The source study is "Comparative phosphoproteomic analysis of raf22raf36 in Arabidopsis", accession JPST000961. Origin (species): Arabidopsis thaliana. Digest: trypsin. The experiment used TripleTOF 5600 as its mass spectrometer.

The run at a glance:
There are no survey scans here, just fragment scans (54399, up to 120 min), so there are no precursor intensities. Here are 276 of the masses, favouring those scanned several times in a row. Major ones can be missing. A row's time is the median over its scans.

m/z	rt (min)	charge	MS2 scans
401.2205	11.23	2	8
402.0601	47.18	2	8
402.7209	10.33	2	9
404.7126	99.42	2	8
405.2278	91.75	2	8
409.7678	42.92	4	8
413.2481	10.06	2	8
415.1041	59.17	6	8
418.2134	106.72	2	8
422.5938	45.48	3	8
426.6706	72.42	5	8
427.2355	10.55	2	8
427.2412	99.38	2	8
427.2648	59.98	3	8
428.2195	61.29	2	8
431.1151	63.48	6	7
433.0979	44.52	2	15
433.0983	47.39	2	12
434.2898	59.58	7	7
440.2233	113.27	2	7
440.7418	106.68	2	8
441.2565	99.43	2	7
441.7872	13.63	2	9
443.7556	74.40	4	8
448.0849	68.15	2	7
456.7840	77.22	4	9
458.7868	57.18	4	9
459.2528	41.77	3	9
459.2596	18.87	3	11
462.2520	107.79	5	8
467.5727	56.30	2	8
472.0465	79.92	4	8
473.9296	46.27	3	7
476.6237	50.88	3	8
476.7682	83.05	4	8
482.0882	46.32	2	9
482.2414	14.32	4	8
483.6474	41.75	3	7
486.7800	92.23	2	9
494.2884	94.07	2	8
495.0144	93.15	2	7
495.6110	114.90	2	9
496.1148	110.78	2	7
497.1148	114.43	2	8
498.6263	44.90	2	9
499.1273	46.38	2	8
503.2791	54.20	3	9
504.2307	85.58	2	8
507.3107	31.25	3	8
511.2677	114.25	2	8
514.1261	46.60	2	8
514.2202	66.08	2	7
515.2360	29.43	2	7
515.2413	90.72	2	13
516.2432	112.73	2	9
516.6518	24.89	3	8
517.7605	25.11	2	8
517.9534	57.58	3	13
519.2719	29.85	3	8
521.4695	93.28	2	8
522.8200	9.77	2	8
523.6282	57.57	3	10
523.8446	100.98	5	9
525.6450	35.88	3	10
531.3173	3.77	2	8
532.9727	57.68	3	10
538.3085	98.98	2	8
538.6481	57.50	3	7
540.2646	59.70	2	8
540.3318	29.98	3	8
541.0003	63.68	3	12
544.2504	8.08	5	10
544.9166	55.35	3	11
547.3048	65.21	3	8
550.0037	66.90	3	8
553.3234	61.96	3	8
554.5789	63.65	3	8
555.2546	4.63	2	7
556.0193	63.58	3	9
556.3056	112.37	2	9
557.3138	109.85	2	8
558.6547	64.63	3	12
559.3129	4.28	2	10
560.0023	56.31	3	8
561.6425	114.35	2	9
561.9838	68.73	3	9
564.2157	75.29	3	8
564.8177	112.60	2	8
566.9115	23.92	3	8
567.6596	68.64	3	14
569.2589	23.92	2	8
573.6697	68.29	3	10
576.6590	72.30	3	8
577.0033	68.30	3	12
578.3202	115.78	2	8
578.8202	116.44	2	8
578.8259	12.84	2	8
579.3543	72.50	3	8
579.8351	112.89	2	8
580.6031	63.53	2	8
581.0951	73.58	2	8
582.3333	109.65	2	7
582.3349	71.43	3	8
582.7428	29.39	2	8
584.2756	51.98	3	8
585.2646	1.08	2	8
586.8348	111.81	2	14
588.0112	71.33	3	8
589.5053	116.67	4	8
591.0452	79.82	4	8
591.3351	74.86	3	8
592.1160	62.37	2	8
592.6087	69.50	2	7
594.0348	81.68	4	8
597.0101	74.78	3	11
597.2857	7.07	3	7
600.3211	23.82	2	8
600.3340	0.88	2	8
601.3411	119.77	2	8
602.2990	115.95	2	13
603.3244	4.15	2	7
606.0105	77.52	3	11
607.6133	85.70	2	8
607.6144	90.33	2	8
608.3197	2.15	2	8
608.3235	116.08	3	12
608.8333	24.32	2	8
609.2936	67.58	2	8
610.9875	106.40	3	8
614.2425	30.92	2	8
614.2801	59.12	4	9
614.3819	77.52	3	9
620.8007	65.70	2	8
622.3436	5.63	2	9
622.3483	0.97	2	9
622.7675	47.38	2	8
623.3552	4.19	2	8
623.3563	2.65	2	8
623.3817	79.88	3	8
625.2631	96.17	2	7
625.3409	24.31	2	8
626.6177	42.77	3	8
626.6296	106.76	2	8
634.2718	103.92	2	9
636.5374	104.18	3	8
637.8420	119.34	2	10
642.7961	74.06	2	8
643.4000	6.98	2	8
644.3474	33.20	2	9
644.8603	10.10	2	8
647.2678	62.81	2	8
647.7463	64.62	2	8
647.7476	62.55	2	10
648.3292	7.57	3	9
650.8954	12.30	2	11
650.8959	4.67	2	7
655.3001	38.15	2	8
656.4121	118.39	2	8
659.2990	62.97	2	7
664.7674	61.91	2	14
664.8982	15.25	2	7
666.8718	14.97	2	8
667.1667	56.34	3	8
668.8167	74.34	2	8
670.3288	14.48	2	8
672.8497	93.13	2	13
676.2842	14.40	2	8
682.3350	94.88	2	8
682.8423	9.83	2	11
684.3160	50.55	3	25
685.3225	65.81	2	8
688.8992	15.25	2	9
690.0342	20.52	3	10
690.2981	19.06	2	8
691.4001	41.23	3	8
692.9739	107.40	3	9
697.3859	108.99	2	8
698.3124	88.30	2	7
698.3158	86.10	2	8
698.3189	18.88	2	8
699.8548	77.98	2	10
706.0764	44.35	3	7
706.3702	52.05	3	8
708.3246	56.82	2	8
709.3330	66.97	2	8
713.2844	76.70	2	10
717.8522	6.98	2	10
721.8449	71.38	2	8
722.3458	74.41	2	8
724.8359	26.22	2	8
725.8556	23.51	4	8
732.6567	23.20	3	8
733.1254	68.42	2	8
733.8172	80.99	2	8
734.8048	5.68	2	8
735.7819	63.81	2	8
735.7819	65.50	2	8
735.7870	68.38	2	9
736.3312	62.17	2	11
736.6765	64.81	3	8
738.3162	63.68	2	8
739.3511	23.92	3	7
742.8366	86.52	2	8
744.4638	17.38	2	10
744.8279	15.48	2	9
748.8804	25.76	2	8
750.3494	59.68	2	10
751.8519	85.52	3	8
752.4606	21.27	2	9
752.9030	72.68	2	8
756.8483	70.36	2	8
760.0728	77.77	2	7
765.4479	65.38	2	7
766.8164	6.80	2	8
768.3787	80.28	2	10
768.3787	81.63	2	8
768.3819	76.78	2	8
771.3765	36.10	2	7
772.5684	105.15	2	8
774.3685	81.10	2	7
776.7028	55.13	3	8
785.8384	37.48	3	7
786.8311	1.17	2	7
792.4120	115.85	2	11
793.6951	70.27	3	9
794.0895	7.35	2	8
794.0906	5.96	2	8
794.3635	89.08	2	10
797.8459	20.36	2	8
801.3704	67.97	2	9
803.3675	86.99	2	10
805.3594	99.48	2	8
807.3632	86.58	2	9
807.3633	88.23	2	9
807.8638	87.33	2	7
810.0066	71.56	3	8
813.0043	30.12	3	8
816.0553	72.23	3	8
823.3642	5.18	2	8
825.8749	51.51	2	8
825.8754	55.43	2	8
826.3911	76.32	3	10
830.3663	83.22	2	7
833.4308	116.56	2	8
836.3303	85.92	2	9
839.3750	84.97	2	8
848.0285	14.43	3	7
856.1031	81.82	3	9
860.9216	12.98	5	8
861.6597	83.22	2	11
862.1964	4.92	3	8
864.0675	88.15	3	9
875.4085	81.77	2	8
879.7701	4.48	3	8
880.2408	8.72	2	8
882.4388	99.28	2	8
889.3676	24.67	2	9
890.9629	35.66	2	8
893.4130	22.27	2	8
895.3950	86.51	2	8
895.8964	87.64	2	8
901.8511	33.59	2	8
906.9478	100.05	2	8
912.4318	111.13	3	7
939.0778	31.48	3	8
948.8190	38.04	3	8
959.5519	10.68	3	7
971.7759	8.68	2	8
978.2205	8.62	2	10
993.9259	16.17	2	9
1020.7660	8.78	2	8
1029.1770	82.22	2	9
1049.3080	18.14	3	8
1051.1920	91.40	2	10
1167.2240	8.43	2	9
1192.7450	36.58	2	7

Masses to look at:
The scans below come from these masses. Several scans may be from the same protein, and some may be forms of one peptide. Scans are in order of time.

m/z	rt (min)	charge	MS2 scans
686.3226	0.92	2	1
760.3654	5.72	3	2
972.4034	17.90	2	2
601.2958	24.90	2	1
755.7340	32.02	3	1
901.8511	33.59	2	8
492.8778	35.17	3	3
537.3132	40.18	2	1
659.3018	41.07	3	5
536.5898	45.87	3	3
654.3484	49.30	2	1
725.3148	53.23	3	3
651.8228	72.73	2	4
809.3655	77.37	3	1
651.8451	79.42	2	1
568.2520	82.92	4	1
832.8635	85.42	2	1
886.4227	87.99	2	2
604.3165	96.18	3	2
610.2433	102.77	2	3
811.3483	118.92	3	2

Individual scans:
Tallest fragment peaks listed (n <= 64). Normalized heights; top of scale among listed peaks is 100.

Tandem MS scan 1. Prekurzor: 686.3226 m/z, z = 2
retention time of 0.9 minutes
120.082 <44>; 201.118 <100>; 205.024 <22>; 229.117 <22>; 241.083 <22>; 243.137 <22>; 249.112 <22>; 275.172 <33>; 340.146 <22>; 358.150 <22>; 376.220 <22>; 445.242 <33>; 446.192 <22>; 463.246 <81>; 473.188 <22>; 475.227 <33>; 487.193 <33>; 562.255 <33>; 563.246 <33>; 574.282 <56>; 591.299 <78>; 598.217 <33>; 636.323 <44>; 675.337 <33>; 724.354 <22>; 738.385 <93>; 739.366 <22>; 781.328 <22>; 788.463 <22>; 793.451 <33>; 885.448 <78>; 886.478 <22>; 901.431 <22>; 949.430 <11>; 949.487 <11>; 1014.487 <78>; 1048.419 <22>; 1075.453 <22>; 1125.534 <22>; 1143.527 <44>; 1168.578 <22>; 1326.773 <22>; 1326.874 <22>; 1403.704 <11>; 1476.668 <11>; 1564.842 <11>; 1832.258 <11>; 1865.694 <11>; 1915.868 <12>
Proposed peptide: DLEEFFQSTAGK
Estimated confidence: 99%
Protein: 5'-deoxynucleotidase (C24_LOCUS8611, A0A5S9X0Z0)
What each peak is:
y3+	275.172
y4+	376.220
y5+	463.246
y6+	591.299
y7+	738.385
y8+	885.448
y9+	1014.487
y10+	1143.527
b2+	229.117
b6+	781.328
y5-H2O+	445.242
y6-NH3+	574.282
y10-H2O+	1125.534
b3-H2O+	340.146
imm F	120.082

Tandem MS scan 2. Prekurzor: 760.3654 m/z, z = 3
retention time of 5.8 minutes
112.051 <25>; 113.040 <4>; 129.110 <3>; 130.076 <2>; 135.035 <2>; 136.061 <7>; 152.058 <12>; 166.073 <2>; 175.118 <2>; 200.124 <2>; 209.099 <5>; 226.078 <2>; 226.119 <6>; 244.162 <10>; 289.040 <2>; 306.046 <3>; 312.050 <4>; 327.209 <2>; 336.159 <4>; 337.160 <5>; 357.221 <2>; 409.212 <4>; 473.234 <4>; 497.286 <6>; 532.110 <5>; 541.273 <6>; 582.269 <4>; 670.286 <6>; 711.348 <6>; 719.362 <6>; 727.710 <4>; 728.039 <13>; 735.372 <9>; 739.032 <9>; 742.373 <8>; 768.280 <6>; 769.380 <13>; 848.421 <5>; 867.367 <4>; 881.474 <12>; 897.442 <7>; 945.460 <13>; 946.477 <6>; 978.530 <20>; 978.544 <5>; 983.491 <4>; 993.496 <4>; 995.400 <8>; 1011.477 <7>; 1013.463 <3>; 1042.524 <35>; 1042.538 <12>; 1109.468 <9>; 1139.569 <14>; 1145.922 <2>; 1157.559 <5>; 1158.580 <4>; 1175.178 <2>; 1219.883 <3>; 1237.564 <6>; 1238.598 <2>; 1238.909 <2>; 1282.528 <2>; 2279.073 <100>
Proposed peptide: SRLS[Phospho]DEVQNKPPEQVTM[Oxidation]PK
Estimated confidence: 85%
Alternative assignments: S[Phospho]RLSDEVQNKPPEQVTM[Oxidation]PK [10%]
Protein: Calcium-dependent protein kinase 1 (CPK1, Q06850)
What each peak is (best match):
y2+	244.162
y6+	719.362
y7+	848.421
y8+	945.460
y8++	473.234
y9+	1042.524
b3+	357.221
b6+	768.280
b7+	867.367
b8+	995.400
b9+	1109.468
b10+	1237.564
b5-H3PO4+	541.273
b7-H3PO4+	769.380
b8-H3PO4+	897.442
b9-H3PO4+	1011.477
b10-H3PO4+	1139.569
p-H3PO4+++	727.710

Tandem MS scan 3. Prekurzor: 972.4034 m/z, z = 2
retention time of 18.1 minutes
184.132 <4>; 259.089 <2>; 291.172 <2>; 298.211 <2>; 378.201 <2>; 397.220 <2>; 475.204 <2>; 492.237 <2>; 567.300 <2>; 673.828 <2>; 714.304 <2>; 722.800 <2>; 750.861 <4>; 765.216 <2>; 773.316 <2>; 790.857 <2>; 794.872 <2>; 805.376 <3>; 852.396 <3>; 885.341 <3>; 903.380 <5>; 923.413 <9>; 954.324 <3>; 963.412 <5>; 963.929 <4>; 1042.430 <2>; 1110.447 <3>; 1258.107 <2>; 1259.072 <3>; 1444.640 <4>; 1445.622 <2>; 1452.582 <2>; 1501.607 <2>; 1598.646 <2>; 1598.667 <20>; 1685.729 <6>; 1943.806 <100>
Proposed peptide: EESPGPSGGGSVS[Phospho]PFNSSGK
Estimated confidence: 90%
Protein: KH domain-containing protein At2g38610 (At2g38610, Q9ZVI3)
What each peak is:
y3+	291.172
y4+	378.201
y5+	492.237
y15++	722.800
y16+	1501.607
y17+	1598.667
y18+	1685.729
b2+	259.089
b15+	1452.582
y5-NH3+	475.204
y8-H3PO4+	805.376
y8-H2O+	885.341
y15-H3PO4++	673.828
y15-NH3++	714.304
y17-H3PO4++	750.861
b13-H3PO4+	1110.447
p-H3PO4++	923.413
p-H2O++	963.412

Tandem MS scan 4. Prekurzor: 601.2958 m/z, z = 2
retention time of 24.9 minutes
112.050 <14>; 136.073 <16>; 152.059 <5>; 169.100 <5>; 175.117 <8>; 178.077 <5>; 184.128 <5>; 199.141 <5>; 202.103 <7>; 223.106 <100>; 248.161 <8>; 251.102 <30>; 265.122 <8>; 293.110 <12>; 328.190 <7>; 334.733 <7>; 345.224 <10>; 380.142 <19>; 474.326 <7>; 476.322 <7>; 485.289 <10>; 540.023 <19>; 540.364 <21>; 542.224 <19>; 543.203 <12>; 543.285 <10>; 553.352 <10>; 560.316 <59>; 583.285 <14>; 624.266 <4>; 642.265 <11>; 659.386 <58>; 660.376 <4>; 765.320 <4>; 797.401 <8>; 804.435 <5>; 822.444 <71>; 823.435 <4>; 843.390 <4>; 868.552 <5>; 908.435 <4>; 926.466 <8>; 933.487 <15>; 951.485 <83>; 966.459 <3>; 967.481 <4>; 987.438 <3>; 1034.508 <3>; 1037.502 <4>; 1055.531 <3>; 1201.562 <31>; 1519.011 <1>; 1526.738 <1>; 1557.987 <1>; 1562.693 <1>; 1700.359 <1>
Proposed peptide: SYEYVSQGLR
Estimated confidence: 99%
Protein: Ribulose bisphosphate carboxylase/oxygenase activase, chloroplastic (RCA, P10896)
What each peak is:
y1+	175.117
y3+	345.224
y5+	560.316
y6+	659.386
y7+	822.444
y8+	951.485
b2+	251.102
b3+	380.142
b4+	543.203
b5+	642.265
y5-NH3+	543.285
y7-H2O+	804.435
y8-H2O+	933.487
b5-H2O+	624.266
a2+	223.106
int YE	293.110
imm Y	136.073

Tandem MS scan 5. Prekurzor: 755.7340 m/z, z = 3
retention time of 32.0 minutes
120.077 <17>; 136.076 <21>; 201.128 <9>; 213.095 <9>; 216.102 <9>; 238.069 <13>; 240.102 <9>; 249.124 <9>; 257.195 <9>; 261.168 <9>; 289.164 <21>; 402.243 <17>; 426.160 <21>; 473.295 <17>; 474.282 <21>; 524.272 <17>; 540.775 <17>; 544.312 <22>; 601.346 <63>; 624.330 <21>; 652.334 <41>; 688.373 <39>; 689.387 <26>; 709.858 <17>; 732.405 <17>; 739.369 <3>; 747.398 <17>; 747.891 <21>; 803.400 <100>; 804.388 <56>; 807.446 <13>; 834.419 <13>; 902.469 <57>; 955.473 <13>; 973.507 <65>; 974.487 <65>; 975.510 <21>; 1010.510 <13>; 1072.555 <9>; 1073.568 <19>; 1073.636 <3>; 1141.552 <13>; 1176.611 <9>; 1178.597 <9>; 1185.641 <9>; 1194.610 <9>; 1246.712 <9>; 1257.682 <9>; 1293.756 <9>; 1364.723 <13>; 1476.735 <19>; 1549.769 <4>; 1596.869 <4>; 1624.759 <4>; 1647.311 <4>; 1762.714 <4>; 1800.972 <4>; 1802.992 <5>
Proposed peptide: FDYILTQQALVAVDSGAAINR
Estimated confidence: 99%
Protein: Ketol-acid reductoisomerase, chloroplastic (At3g58610, Q05758)
What each peak is:
y2+	289.164
y3+	402.243
y5+	544.312
y6+	601.346
y7+	688.373
y8+	803.400
y9+	902.469
y10+	973.507
y11+	1072.555
y12+	1185.641
y16++	807.446
b3+	426.160
b5+	652.334
y15-H2O++	747.891
b10-NH3+	1176.611
imm Y	136.076

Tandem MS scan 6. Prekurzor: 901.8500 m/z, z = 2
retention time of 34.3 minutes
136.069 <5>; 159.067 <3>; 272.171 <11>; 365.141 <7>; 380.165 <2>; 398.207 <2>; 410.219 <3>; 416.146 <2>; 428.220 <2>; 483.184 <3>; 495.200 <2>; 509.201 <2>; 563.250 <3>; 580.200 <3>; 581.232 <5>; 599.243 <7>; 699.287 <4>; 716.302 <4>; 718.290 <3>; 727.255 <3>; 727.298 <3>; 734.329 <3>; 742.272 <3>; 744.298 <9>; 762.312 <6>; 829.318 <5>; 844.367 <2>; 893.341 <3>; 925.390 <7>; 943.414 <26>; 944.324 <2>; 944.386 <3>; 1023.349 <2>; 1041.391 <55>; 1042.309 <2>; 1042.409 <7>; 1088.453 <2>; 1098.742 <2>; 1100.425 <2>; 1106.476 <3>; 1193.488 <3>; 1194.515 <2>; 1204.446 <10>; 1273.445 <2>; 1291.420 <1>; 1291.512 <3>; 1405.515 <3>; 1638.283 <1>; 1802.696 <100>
Proposed peptide: FSYNSYPDSTDSS[Phospho]PR
Estimated confidence: 80%
Alternative assignments: FSYNSYPDSTDS[Phospho]SPR [15%]
Protein: hypothetical protein (AT9943_LOCUS23038, A0A7G2FJQ5)
What each peak is (best match):
y2+	272.171
y6+	742.272
y7+	829.318
y8+	944.324
y9+	1041.391
y10+	1204.446
y12+	1405.515
b5+	599.243
b6+	762.312
y4-H3PO4+	428.220
y9-H3PO4+	943.414
y10-H3PO4+	1106.476
y11-H3PO4+	1193.488
y11-H2O+	1273.445
b3-H2O+	380.165
b5-H2O+	581.232
b6-H2O+	744.298
p-NH3++	893.341
int SYN	365.141

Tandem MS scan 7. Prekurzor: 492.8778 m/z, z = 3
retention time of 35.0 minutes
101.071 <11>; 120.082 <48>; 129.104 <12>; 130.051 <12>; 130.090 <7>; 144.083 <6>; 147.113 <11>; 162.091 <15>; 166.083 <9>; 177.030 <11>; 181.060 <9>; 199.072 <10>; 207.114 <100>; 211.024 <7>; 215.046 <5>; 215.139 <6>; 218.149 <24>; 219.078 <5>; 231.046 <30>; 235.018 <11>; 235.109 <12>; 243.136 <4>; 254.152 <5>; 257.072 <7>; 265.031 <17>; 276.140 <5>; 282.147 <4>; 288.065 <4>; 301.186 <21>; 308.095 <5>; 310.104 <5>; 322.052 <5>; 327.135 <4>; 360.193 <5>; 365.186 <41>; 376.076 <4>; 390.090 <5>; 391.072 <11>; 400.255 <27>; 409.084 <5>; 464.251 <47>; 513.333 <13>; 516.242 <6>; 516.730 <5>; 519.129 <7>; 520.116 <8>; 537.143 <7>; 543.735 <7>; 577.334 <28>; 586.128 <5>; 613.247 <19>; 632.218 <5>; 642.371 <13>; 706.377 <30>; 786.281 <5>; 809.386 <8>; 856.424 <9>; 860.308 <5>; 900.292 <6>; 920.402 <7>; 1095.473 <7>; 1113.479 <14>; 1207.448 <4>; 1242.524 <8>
Proposed peptide: SFQC[Glutathione]ELVM[Oxidation]AK
Estimated confidence: 80%
Protein: Ribulose bisphosphate carboxylase/oxygenase activase, chloroplastic (RCA, P10896), if the peptide is right
What each peak is:
y1+	147.113
y2+	218.149
y3+	365.186
y4+	464.251
y5+	577.334
y6+	706.377
y8+	1242.524
b2+	235.109
b5+	900.292
y1-H2O+	129.104
y3-CH4SO+	301.186
y4-CH4SO+	400.255
y8-NH3++	613.247
a2+	207.114
int EL-CO	215.139
int M[Oxidation]A	219.078
int EL	243.136
int LVM[Oxidation]	360.193
int QC[Glutathione]	537.143
imm Q	101.071
imm F	120.082

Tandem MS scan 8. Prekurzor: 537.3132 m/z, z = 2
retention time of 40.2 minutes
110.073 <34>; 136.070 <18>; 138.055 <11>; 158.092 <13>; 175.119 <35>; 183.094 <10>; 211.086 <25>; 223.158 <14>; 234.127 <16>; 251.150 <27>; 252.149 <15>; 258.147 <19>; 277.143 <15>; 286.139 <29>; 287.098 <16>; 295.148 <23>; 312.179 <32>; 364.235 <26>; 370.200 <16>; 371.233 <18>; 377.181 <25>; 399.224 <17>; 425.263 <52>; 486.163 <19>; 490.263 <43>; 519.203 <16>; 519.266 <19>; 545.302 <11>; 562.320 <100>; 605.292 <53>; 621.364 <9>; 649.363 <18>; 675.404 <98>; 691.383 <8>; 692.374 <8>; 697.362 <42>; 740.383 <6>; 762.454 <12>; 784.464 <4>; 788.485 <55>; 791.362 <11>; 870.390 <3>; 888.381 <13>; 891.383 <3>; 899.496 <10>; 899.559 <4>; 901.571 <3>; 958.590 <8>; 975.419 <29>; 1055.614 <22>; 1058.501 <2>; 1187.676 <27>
Proposed peptide: N[Deamidated]GILQMIKR
Estimated confidence: 95%
Protein: RNA polymerase II subunit A C-terminal domain phosphatase SSU72 (AXX17_At1g68100, A0A178WB11)
What each peak is:
y1+	175.119
y5+	675.404
y6+	788.485
y7+	901.571
y8+	958.590
b3+	286.139
b4+	399.224
b8+	899.496
y1-NH3+	158.092
a3+	258.147
a4+	371.233

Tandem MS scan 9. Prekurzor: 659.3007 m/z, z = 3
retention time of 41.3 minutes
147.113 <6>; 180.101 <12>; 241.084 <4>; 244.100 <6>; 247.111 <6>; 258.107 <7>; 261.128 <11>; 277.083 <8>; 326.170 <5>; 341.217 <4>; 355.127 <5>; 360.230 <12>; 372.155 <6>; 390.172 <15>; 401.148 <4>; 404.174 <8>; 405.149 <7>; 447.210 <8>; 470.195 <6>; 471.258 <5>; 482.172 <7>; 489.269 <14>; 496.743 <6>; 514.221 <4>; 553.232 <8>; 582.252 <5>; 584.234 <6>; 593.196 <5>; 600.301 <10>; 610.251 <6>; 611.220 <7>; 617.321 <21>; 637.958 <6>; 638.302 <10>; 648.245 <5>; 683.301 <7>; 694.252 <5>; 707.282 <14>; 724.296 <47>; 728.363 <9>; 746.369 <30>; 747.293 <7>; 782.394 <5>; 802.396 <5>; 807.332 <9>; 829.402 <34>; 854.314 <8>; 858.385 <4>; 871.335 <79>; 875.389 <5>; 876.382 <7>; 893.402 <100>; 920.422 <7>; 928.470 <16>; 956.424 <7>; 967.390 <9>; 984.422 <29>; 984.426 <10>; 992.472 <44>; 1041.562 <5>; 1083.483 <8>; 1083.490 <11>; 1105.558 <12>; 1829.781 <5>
Proposed peptide: LM[Dioxidation]EYGNMLVM[Oxidation]EQENVK
Estimated confidence: 60%
Alternative assignments: LMEYGNM[Dioxidation]LVM[Oxidation]EQENVK [20%]
Protein: Ribulose bisphosphate carboxylase/oxygenase activase, chloroplastic (RCA, P10896)
What each peak is (best match):
y1+	147.113
y3+	360.230
y4+	489.269
y5+	617.321
y6+	746.369
y7+	893.402
y7++	447.210
y8+	992.472
y8++	496.743
y9+	1105.558
b7+	871.335
b8+	984.422
b9+	1083.483
b15+	1829.781
y4-H2O+	471.258
y5-NH3+	600.301
y6-H2O+	728.363
y7-CH4SO+	829.402
y7-H2O+	875.389
y7-NH3+	876.382
y8-CH4SO+	928.470
y9-CH4SO+	1041.562
b7-NH3+	854.314
b8-NH3+	967.390
a8+	956.424
int VM[Oxidation]	247.111
int EQ	258.107
int M[Oxidation]E	277.083
int QEN	372.155

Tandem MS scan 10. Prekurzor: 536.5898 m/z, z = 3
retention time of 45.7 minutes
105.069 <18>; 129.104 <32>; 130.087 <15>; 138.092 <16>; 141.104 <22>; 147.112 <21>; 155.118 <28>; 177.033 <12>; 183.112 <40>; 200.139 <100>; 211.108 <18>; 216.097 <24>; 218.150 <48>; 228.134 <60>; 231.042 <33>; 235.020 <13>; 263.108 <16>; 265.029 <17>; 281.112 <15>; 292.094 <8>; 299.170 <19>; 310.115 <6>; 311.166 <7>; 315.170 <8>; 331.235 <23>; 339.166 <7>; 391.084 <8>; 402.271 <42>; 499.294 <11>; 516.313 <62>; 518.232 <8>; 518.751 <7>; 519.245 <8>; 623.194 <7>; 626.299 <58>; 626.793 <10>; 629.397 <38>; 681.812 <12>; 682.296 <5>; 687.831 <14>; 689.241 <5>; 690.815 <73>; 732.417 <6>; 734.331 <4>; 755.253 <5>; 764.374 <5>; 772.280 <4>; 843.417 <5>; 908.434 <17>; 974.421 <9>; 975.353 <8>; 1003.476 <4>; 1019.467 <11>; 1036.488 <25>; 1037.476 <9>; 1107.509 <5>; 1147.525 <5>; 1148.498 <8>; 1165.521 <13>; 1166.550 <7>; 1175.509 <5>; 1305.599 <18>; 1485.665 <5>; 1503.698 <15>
Proposed peptide: NLSQQC[Glutathione]LNALAK
Estimated confidence: 90%
Protein: Transketolase-1, chloroplastic (TKL-1, Q8RWV0) (or a close relative)
What each peak is:
y1+	147.112
y2+	218.150
y3+	331.235
y4+	402.271
y5+	516.313
y6+	629.397
y7+	1037.476
y7++	519.245
y8+	1165.521
y10++	690.815
b2+	228.134
b3+	315.170
y1-H2O+	129.104
y1-NH3+	130.087
y8-NH3+	1148.498
y10-H2O++	681.812
y10-NH3++	682.296
b2-NH3+	211.108
a2+	200.139
int SQ	216.097
int LNA	299.170

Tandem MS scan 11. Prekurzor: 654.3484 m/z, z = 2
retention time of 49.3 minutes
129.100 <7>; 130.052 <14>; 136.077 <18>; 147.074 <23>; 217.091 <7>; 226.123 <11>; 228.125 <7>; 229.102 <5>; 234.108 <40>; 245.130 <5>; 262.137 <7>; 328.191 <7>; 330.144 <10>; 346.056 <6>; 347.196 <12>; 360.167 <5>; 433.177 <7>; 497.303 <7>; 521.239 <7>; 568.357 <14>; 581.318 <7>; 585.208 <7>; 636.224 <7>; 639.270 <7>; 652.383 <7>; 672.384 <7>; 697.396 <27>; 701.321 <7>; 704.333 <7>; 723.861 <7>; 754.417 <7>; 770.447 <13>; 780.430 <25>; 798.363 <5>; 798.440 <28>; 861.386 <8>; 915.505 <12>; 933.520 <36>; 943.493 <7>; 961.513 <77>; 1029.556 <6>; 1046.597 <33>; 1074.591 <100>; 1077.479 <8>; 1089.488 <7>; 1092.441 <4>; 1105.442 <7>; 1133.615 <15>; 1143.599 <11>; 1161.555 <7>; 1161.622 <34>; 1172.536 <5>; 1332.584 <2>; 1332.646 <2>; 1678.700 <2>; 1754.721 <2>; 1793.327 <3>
Proposed peptide: RVQLAETYLSQ
Estimated confidence: 99%
Protein: Ribulose bisphosphate carboxylase/oxygenase activase, chloroplastic (RCA, P10896)
What each peak is:
y1+	147.074
y2+	234.108
y3+	347.196
b5+	568.357
b6+	697.396
b7+	798.440
b8+	961.513
b9+	1074.591
b10+	1161.622
b10++	581.318
y1-NH3+	130.052
b7-H2O+	780.430
b8-H2O+	943.493
b10-H2O+	1143.599
a7+	770.447
a9+	1046.597
imm Y	136.077

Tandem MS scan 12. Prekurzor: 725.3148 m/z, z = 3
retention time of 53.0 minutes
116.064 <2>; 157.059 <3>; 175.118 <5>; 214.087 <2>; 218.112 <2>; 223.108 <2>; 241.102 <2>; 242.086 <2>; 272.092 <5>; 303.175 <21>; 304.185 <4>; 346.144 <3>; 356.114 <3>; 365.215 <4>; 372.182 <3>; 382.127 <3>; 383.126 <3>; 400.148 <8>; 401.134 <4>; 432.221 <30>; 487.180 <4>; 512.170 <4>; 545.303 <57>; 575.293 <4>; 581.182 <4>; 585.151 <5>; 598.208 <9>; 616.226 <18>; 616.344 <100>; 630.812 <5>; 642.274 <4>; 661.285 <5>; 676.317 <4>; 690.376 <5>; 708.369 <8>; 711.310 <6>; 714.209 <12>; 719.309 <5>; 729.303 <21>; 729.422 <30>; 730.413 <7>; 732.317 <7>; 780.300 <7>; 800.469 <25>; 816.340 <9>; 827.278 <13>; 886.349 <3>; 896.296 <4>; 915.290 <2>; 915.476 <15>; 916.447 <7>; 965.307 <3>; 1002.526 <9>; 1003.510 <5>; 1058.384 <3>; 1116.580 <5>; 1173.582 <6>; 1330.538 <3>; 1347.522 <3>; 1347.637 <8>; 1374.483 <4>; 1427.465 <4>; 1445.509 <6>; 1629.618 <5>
Proposed peptide: SDS[Phospho]QSELSSGNSDALAIEQR
Estimated confidence: 40%
Alternative assignments: S[Phospho]DSQSELSSGNSDALAIEQR [35%]; SDSQS[Phospho]ELSSGNSDALAIEQR [20%]
Protein: Brefeldin A-inhibited guanine nucleotide-exchange protein 3 (BIG3, Q9LPC5)
What each peak is (best match):
y1+	175.118
y2+	303.175
y3+	432.221
y4+	545.303
y5+	616.344
y6+	729.422
y6++	365.215
y7+	800.469
y8+	915.476
y9+	1002.526
y10+	1116.580
y11+	1173.582
y12++	630.812
y13+	1347.637
b5+	585.151
b6+	714.209
b7+	827.278
b10+	1058.384
b13+	1374.483
b14+	1445.509
b16+	1629.618
b3-H3PO4+	272.092
b4-H3PO4+	400.148
b5-H3PO4+	487.180
b6-H3PO4+	616.226
b7-H3PO4+	729.303
b8-H3PO4+	816.340
b8-H2O+	896.296
b14-H3PO4+	1347.522
p-H2O+++	719.309

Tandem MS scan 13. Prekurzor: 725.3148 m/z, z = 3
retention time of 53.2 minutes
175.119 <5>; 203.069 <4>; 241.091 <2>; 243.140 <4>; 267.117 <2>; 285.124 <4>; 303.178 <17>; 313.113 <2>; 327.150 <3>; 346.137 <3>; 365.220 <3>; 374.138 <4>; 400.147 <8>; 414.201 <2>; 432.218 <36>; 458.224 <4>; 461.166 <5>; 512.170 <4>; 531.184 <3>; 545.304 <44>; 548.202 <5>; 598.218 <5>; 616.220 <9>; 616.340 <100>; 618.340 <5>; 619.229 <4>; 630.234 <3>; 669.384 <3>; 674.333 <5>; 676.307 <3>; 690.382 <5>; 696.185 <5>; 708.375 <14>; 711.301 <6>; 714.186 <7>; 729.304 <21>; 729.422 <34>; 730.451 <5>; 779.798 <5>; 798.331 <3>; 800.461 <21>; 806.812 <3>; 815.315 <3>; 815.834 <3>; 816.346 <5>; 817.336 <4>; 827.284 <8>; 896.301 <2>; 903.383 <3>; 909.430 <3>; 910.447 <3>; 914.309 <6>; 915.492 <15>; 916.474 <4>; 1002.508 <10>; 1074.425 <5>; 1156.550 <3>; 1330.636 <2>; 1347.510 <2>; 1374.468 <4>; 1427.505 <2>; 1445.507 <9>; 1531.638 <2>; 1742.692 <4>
Proposed peptide: SDS[Phospho]QSELSSGNSDALAIEQR
Estimated confidence: 65%
Alternative assignments: SDSQS[Phospho]ELSSGNSDALAIEQR [25%]; S[Phospho]DSQSELSSGNSDALAIEQR [5%]
Protein: Brefeldin A-inhibited guanine nucleotide-exchange protein 3 (BIG3, Q9LPC5)
What each peak is (best match):
y1+	175.119
y2+	303.178
y3+	432.218
y4+	545.304
y5+	616.340
y6+	729.422
y6++	365.220
y7+	800.461
y8+	915.492
y9+	1002.508
y13++	674.333
b2+	203.069
b6+	714.186
b7+	827.284
b8+	914.309
b13+	1374.468
b14+	1445.507
b17+	1742.692
y11-NH3+	1156.550
y13-NH3+	1330.636
b4-H3PO4+	400.147
b6-H3PO4+	616.220
b6-H2O+	696.185
b7-H3PO4+	729.304
b8-H3PO4+	816.346
b8-H2O+	896.301
b9-H3PO4+	903.383
b11-H3PO4+	1074.425
b14-H3PO4+	1347.510
b14-H2O+	1427.505
b16-H3PO4+	1531.638
int SSGN	346.137
int QSEL	458.224

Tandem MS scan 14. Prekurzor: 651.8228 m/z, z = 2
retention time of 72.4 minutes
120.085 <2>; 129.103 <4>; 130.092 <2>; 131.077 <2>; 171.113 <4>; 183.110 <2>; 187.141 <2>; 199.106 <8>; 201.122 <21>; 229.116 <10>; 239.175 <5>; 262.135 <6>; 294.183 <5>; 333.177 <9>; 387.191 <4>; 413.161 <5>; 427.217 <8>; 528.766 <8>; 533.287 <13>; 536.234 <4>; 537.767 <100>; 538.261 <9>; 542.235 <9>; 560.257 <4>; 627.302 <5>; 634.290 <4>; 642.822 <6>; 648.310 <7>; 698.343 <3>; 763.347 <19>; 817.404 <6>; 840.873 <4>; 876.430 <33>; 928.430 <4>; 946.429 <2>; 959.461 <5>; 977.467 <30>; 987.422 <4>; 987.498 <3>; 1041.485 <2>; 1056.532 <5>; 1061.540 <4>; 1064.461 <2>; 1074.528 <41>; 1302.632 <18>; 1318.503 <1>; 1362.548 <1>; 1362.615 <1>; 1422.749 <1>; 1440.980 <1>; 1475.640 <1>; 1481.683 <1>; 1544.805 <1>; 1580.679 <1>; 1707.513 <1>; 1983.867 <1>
Proposed peptide: DLPTLDDSLADK
Estimated confidence: 99%
Protein: Trigger factor-like protein TIG, Chloroplastic (TIG, Q8S9L5)
What each peak is:
y2+	262.135
y3+	333.177
y5+	533.287
y6+	648.310
y7+	763.347
y8+	876.430
y9+	977.467
y10+	1074.528
y10++	537.767
b2+	229.116
b4+	427.217
y1-H2O+	129.103
y9-H2O+	959.461
y10-H2O+	1056.532
y10-H2O++	528.766
a2+	201.122
p-H2O++	642.822
p+	1302.632
int PT-CO	171.113
int PT	199.106

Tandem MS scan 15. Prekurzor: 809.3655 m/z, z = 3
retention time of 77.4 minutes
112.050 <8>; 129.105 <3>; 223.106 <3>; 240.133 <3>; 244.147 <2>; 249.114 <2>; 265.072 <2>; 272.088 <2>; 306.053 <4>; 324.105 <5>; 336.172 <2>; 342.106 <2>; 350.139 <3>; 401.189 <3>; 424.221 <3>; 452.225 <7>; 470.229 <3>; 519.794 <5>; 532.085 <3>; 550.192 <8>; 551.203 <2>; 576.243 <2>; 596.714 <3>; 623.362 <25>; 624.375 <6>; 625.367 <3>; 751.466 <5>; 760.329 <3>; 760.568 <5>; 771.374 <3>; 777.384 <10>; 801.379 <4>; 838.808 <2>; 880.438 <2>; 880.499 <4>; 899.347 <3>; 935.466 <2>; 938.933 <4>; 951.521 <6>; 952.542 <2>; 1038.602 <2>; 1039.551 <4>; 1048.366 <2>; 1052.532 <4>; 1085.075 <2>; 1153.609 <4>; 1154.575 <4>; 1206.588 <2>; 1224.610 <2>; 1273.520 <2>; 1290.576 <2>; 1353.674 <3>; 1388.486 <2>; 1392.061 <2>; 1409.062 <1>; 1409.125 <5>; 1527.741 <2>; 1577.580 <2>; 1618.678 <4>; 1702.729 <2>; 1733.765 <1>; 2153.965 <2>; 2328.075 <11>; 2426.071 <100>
Proposed peptide: RS[Phospho]PEPHDSSEADSAEKPTHIR
Estimated confidence: 99%
Protein: Protein BTR1 (BTR1, Q9LZ82)
What each peak is:
y5+	623.362
y6+	751.466
y7+	880.499
y8+	951.521
y9++	519.794
y10+	1153.609
y11+	1224.610
y12+	1353.674
y14+	1527.741
y17++	938.933
b2+	324.105
b4+	550.192
b7+	899.347
b12+	1388.486
b4-H3PO4+	452.225
b7-H3PO4+	801.379
b7-H3PO4++	401.189
b20-H3PO4+	2153.965
p+	2426.071
int PEPHD	576.243

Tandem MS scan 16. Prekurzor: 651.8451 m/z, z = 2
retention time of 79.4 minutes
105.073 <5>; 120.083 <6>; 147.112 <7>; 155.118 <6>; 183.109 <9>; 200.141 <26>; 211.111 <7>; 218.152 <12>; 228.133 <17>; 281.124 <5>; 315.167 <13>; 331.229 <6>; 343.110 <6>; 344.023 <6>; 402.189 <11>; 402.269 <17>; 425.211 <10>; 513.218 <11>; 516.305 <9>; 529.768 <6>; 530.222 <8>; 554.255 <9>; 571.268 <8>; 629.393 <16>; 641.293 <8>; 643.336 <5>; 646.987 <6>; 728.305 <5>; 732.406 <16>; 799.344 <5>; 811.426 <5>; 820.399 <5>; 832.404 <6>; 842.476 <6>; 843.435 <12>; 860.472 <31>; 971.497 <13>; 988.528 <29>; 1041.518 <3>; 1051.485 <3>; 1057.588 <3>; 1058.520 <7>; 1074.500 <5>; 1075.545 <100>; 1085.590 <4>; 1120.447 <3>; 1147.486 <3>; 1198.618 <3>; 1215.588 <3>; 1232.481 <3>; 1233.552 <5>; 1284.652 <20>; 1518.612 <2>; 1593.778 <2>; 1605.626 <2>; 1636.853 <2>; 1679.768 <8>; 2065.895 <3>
Compared with scan 10, this peptide measures about 305.07 Da lighter. Recurring here: scan 10's b2+, b3+, y1+, y2+, y3+, y4+, y5+ and y6+. Shifted by that mass: scan 10's y7+ to 732.406.
Proposed peptide: NLSQQCLNALAK
Estimated confidence: 99%
Protein: Transketolase-1, chloroplastic (TKL-1, Q8RWV0) (or a close relative)
What each peak is:
y1+	147.112
y2+	218.152
y3+	331.229
y4+	402.269
y5+	516.305
y6+	629.393
y7+	732.406
y8+	860.472
y9+	988.528
y10+	1075.545
b2+	228.133
b3+	315.167
y8-NH3+	843.435
y9-NH3+	971.497
y10-NH3+	1058.520
y10-NH3++	529.768
b2-NH3+	211.111
b4-H2O+	425.211
b5-NH3+	554.255
a2+	200.141
p-NH3++	643.336

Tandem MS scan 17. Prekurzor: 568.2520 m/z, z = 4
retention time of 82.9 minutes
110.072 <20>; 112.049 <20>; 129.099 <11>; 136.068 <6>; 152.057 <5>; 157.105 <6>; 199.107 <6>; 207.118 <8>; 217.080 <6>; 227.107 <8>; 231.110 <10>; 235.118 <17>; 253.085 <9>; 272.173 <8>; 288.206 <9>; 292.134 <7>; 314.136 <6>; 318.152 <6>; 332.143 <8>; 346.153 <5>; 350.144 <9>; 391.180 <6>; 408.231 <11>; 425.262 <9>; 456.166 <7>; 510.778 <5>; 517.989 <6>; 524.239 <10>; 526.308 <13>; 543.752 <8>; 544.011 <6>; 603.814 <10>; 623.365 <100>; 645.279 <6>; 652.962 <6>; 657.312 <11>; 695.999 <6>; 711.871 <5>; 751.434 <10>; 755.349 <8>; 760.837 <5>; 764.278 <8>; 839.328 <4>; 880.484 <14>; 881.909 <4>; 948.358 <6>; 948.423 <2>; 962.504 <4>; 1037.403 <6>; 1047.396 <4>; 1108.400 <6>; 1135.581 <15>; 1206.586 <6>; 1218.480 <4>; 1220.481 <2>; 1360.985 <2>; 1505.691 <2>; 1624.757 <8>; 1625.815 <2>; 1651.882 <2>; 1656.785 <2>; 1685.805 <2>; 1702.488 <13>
Proposed peptide: SPEPHDSSEADS[Phospho]AEKPTHIR
Estimated confidence: 98%
Protein: Protein BTR1 (BTR1, Q9LZ82)
What each peak is:
y2+	288.206
y3+	425.262
y4+	526.308
y5+	623.365
y7+	880.484
y13++	760.837
y17+++	652.962
b3+	314.136
b6++	332.143
b10+	1037.403
y3-NH3+	408.231
y9-H3PO4++	510.778
y10-H3PO4+	1135.581
y11-H3PO4++	603.814
y15-H3PO4+	1624.757
b9-H2O+	948.358
p-H3PO4++++	543.752
int PT	199.107
int PH	235.118
imm H	110.072

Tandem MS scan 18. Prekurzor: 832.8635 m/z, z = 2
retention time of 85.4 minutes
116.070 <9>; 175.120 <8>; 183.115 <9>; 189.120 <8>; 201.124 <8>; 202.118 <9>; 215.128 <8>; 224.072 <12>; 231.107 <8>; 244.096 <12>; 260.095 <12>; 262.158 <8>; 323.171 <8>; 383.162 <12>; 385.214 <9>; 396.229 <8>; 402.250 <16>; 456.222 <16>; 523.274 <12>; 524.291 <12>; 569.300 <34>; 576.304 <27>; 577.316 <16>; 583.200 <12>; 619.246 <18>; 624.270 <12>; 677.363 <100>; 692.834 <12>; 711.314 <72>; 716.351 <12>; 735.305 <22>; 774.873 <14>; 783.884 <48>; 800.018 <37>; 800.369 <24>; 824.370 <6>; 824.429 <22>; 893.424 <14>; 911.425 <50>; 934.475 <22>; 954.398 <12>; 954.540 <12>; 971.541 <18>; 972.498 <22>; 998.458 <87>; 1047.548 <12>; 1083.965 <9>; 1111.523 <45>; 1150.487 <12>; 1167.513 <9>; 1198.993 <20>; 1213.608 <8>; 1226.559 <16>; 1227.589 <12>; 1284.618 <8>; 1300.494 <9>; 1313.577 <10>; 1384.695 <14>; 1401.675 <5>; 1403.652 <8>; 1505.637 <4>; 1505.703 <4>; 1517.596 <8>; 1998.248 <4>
Proposed peptide: SIAS[Phospho]DLSSLSSM[Oxidation]QSR
Estimated confidence: 65%
Alternative assignments: S[Phospho]IASDLSSLSSM[Oxidation]QSR [30%]
Protein: Uncharacterized protein (MIK19.5, F4K940)
What each peak is (best match):
y1+	175.120
y5+	624.270
y6+	711.314
y8+	911.425
y8++	456.222
y9+	998.458
y10+	1111.523
y11+	1226.559
b2+	201.124
y8-H2O+	893.424
y10-CH4SO+	1047.548
b2-H2O+	183.115
b6-H3PO4+	569.300
p-H3PO4++	783.884

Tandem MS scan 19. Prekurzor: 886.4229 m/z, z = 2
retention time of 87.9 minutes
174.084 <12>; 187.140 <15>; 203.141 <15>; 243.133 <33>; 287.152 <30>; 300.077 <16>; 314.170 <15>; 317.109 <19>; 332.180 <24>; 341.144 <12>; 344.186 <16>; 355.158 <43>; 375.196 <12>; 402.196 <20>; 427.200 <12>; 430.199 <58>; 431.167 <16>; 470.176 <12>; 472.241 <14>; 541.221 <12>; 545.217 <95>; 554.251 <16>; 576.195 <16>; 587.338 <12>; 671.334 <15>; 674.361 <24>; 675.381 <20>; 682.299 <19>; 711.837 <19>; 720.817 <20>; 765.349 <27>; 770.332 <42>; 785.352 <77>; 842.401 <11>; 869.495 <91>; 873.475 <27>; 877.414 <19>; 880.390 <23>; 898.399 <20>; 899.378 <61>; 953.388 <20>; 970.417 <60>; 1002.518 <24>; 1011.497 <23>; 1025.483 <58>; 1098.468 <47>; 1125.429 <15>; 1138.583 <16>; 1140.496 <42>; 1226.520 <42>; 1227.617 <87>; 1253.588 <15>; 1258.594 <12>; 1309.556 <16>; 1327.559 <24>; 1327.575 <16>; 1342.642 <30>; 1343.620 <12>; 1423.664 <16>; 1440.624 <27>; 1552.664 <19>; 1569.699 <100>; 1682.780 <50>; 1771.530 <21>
Proposed peptide: NSDIDPQEAQQTLEIA
Estimated confidence: 99%
Protein: ATP synthase epsilon chain, chloroplastic (atpE, P09468)
What each peak is:
y2+	203.141
y3+	332.180
y6+	674.361
y8+	873.475
y9+	1002.518
y11+	1227.617
y12+	1342.642
b3+	317.109
b4+	430.199
b5+	545.217
b7+	770.332
b8+	899.378
b9+	970.417
b10+	1098.468
b11+	1226.520
b12+	1327.575
b14+	1569.699
b15+	1682.780
y3-H2O+	314.170
b3-NH3+	300.077
b9-NH3+	953.388
b12-H2O+	1309.556
b14-NH3+	1552.664
a2+	174.084
a4+	402.196
p-H2O++	877.414
int LE	243.133
int DPQ	341.144
int PQE	355.158
int QTLE	472.241

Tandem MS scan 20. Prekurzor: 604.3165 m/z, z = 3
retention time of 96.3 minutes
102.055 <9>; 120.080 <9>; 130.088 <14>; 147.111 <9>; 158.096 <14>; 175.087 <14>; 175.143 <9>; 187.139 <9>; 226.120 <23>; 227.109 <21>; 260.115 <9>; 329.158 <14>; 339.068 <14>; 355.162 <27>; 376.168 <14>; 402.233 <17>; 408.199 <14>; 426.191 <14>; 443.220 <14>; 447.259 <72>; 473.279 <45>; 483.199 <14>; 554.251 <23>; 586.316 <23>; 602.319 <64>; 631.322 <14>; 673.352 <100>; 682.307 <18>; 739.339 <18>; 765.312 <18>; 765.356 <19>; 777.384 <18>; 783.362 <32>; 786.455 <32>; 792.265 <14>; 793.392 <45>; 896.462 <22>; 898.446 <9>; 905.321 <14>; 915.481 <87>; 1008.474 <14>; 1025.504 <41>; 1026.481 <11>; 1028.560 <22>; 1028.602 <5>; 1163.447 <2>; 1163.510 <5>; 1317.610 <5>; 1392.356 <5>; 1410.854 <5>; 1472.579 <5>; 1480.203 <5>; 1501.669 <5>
Proposed peptide: PQEAQQTLEIAEANLR
Estimated confidence: 99%
Protein: ATP synthase epsilon chain, chloroplastic (atpE, P09468)
What each peak is:
y4+	473.279
y5+	602.319
y6+	673.352
y7+	786.455
y8+	915.481
y9+	1028.560
y14++	793.392
b2+	226.120
b3+	355.162
b4+	426.191
b5+	554.251
b6+	682.307
b7+	783.362
b8+	896.462
b9+	1025.504
y1-NH3+	158.096
y8-NH3+	898.446
b7-H2O+	765.356
b9-NH3+	1008.474
imm E	102.055

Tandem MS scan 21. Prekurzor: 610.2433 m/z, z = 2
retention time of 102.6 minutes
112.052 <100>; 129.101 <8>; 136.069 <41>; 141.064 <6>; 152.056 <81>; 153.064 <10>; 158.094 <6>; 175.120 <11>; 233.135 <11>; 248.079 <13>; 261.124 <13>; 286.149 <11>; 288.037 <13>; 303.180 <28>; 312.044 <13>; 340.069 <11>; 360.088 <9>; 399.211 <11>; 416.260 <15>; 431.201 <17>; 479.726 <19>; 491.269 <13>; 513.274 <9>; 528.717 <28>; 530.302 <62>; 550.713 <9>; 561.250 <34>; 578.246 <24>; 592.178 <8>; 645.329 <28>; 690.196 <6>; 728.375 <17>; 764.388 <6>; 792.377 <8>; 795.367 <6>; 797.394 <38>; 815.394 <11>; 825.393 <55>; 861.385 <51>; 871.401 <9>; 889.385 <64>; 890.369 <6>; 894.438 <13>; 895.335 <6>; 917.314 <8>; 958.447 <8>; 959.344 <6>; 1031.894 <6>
Proposed peptide: YPS[Phospho]M[Oxidation]DNIQR
Estimated confidence: 99%
Protein: Protein transport protein SEC16B homolog (SEC16B, Q9FGK8)
What each peak is:
y1+	175.120
y2+	303.180
y3+	416.260
y4+	530.302
y5+	645.329
y6+	792.377
y8++	528.717
b2+	261.124
b5+	690.196
b7+	917.314
y1-NH3+	158.094
y2-NH3+	286.149
y4-NH3+	513.274
y6-CH4SO+	728.375
y7-H3PO4+	861.385
y7-H3PO4++	431.201
y8-H3PO4+	958.447
y8-H3PO4++	479.726
p-H3PO4++	561.250
p-CH4SO++	578.246

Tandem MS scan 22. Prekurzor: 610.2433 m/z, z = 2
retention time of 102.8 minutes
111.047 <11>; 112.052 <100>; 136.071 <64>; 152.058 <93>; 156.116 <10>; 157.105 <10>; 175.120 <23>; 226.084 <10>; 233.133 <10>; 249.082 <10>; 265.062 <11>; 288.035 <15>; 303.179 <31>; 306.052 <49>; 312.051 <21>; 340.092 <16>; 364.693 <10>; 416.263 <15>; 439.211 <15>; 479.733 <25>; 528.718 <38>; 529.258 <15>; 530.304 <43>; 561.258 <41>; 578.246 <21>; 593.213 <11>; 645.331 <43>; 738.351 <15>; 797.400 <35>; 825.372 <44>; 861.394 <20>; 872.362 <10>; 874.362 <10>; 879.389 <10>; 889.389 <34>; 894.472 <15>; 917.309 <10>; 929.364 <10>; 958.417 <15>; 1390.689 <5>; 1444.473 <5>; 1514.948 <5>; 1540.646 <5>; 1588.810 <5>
The same precursor as scan 21 and at about the same time. Recurring here: that scan's b7+, y1+, y2+, y3+, y4+, y5+ and y8++.
Proposed peptide: YPS[Phospho]M[Oxidation]DNIQR
Estimated confidence: 98%
Protein: Protein transport protein SEC16B homolog (SEC16B, Q9FGK8)
What each peak is:
y1+	175.120
y2+	303.179
y3+	416.263
y4+	530.304
y5+	645.331
y8++	528.718
b7+	917.309
y7-H3PO4+	861.394
y8-H3PO4++	479.733
p-H3PO4++	561.258
p-CH4SO++	578.246

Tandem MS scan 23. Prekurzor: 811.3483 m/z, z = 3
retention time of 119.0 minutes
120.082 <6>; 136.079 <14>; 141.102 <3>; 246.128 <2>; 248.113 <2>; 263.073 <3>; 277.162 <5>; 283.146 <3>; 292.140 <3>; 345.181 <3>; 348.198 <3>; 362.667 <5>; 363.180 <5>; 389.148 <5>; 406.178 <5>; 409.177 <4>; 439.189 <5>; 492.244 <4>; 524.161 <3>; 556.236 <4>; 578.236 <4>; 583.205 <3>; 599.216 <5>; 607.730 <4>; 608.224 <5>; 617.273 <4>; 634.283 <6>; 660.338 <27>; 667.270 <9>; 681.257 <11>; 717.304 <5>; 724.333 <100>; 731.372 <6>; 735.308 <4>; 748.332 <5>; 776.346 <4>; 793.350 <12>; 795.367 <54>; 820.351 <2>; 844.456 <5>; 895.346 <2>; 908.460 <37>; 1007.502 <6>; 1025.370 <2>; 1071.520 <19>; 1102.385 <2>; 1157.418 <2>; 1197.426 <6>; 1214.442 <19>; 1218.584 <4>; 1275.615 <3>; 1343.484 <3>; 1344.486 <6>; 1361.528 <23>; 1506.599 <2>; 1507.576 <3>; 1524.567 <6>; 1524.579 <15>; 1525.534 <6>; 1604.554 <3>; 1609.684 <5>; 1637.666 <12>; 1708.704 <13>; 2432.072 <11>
Proposed peptide: QYNLDNMM[Dioxidation]DGFYIAPAFM[Oxidation]DK
Estimated confidence: 45%
Alternative assignments: QYNLDNM[Dioxidation]MDGFYIAPAFM[Oxidation]DK [45%]
Protein: Ribulose bisphosphate carboxylase/oxygenase activase, chloroplastic (RCA, P10896)
What each peak is (best match):
y3+	409.177
y4+	556.236
y6+	724.333
y6++	362.667
y7+	795.367
y8+	908.460
y9+	1071.520
y10+	1218.584
y11+	1275.615
b3+	406.178
b5+	634.283
b6+	748.332
b9+	1157.418
b10+	1214.442
b11+	1361.528
b12+	1524.579
b13+	1637.666
b14+	1708.704
y4-CH4SO+	492.244
y6-CH4SO+	660.338
y7-CH4SO+	731.372
y8-CH4SO+	844.456
b3-NH3+	389.148
b8-NH3+	1025.370
b10-NH3+	1197.426
b11-H2O+	1343.484
b11-NH3+	1344.486
b12-NH3+	1507.576
int M[Oxidation]D	263.073
imm F	120.082
imm Y	136.079

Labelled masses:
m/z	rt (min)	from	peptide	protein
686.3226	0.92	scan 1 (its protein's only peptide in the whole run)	DLEEFFQSTAGK	5'-deoxynucleotidase (A0A5S9X0Z0) (rests on one peptide)
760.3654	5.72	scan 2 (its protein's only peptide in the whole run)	SRLS[Phospho]DEVQNKPPEQVTM[Oxidation]PK (site uncertain)	CPK1 (rests on one peptide)
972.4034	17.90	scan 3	EESPGPSGGGSVS[Phospho]PFNSSGK	At2g38610
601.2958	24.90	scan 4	SYEYVSQGLR	RCA
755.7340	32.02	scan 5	FDYILTQQALVAVDSGAAINR	At3g58610
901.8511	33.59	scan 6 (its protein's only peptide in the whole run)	FSYNSYPDSTDSS[Phospho]PR (site uncertain)	hypothetical protein (A0A7G2FJQ5) (rests on one peptide)
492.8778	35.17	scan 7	SFQC[Glutathione]ELVM[Oxidation]AK (uncertain)	RCA, if the peptide is right
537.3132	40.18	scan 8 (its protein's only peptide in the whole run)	N[Deamidated]GILQMIKR	RNA polymerase II subunit A C-terminal domain phosphatase SSU72 (A0A178WB11) (rests on one peptide)
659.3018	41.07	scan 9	LM[Dioxidation]EYGNMLVM[Oxidation]EQENVK (site uncertain)	RCA
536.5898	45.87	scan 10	NLSQQC[Glutathione]LNALAK	TKL-1 (or a close relative)
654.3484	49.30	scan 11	RVQLAETYLSQ	RCA
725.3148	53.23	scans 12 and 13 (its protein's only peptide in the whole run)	SDS[Phospho]QSELSSGNSDALAIEQR (site uncertain)	BIG3 (rests on one peptide)
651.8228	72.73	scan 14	DLPTLDDSLADK	TIG
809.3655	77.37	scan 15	RS[Phospho]PEPHDSSEADSAEKPTHIR	BTR1
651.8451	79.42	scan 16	NLSQQCLNALAK	TKL-1 (or a close relative)
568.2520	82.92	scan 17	SPEPHDSSEADS[Phospho]AEKPTHIR	BTR1
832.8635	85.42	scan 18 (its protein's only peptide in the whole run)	SIAS[Phospho]DLSSLSSM[Oxidation]QSR (site uncertain)	MIK19.5 (rests on one peptide)
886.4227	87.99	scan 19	NSDIDPQEAQQTLEIA	atpE
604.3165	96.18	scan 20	PQEAQQTLEIAEANLR	atpE
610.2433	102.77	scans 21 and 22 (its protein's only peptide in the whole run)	YPS[Phospho]M[Oxidation]DNIQR	SEC16B (rests on one peptide)
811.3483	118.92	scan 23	QYNLDNMM[Dioxidation]DGFYIAPAFM[Oxidation]DK (site uncertain)	RCA

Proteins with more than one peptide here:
- Scans 4, 9, 11 and 23: 4 peptides of Ribulose bisphosphate carboxylase/oxygenase activase, chloroplastic (RCA, P10896). These scans cover residues 111-140 and 393-419 of its 474 residues. Scan 7 may belong here too.
- Scans 15 and 17: 2 peptides of Protein BTR1 (BTR1, Q9LZ82). These scans cover residues 18-38 of its 313 residues.
- Scans 19 and 20: 2 peptides of ATP synthase epsilon chain, chloroplastic (atpE, P09468). These scans cover residues 84-104 of its 132 residues.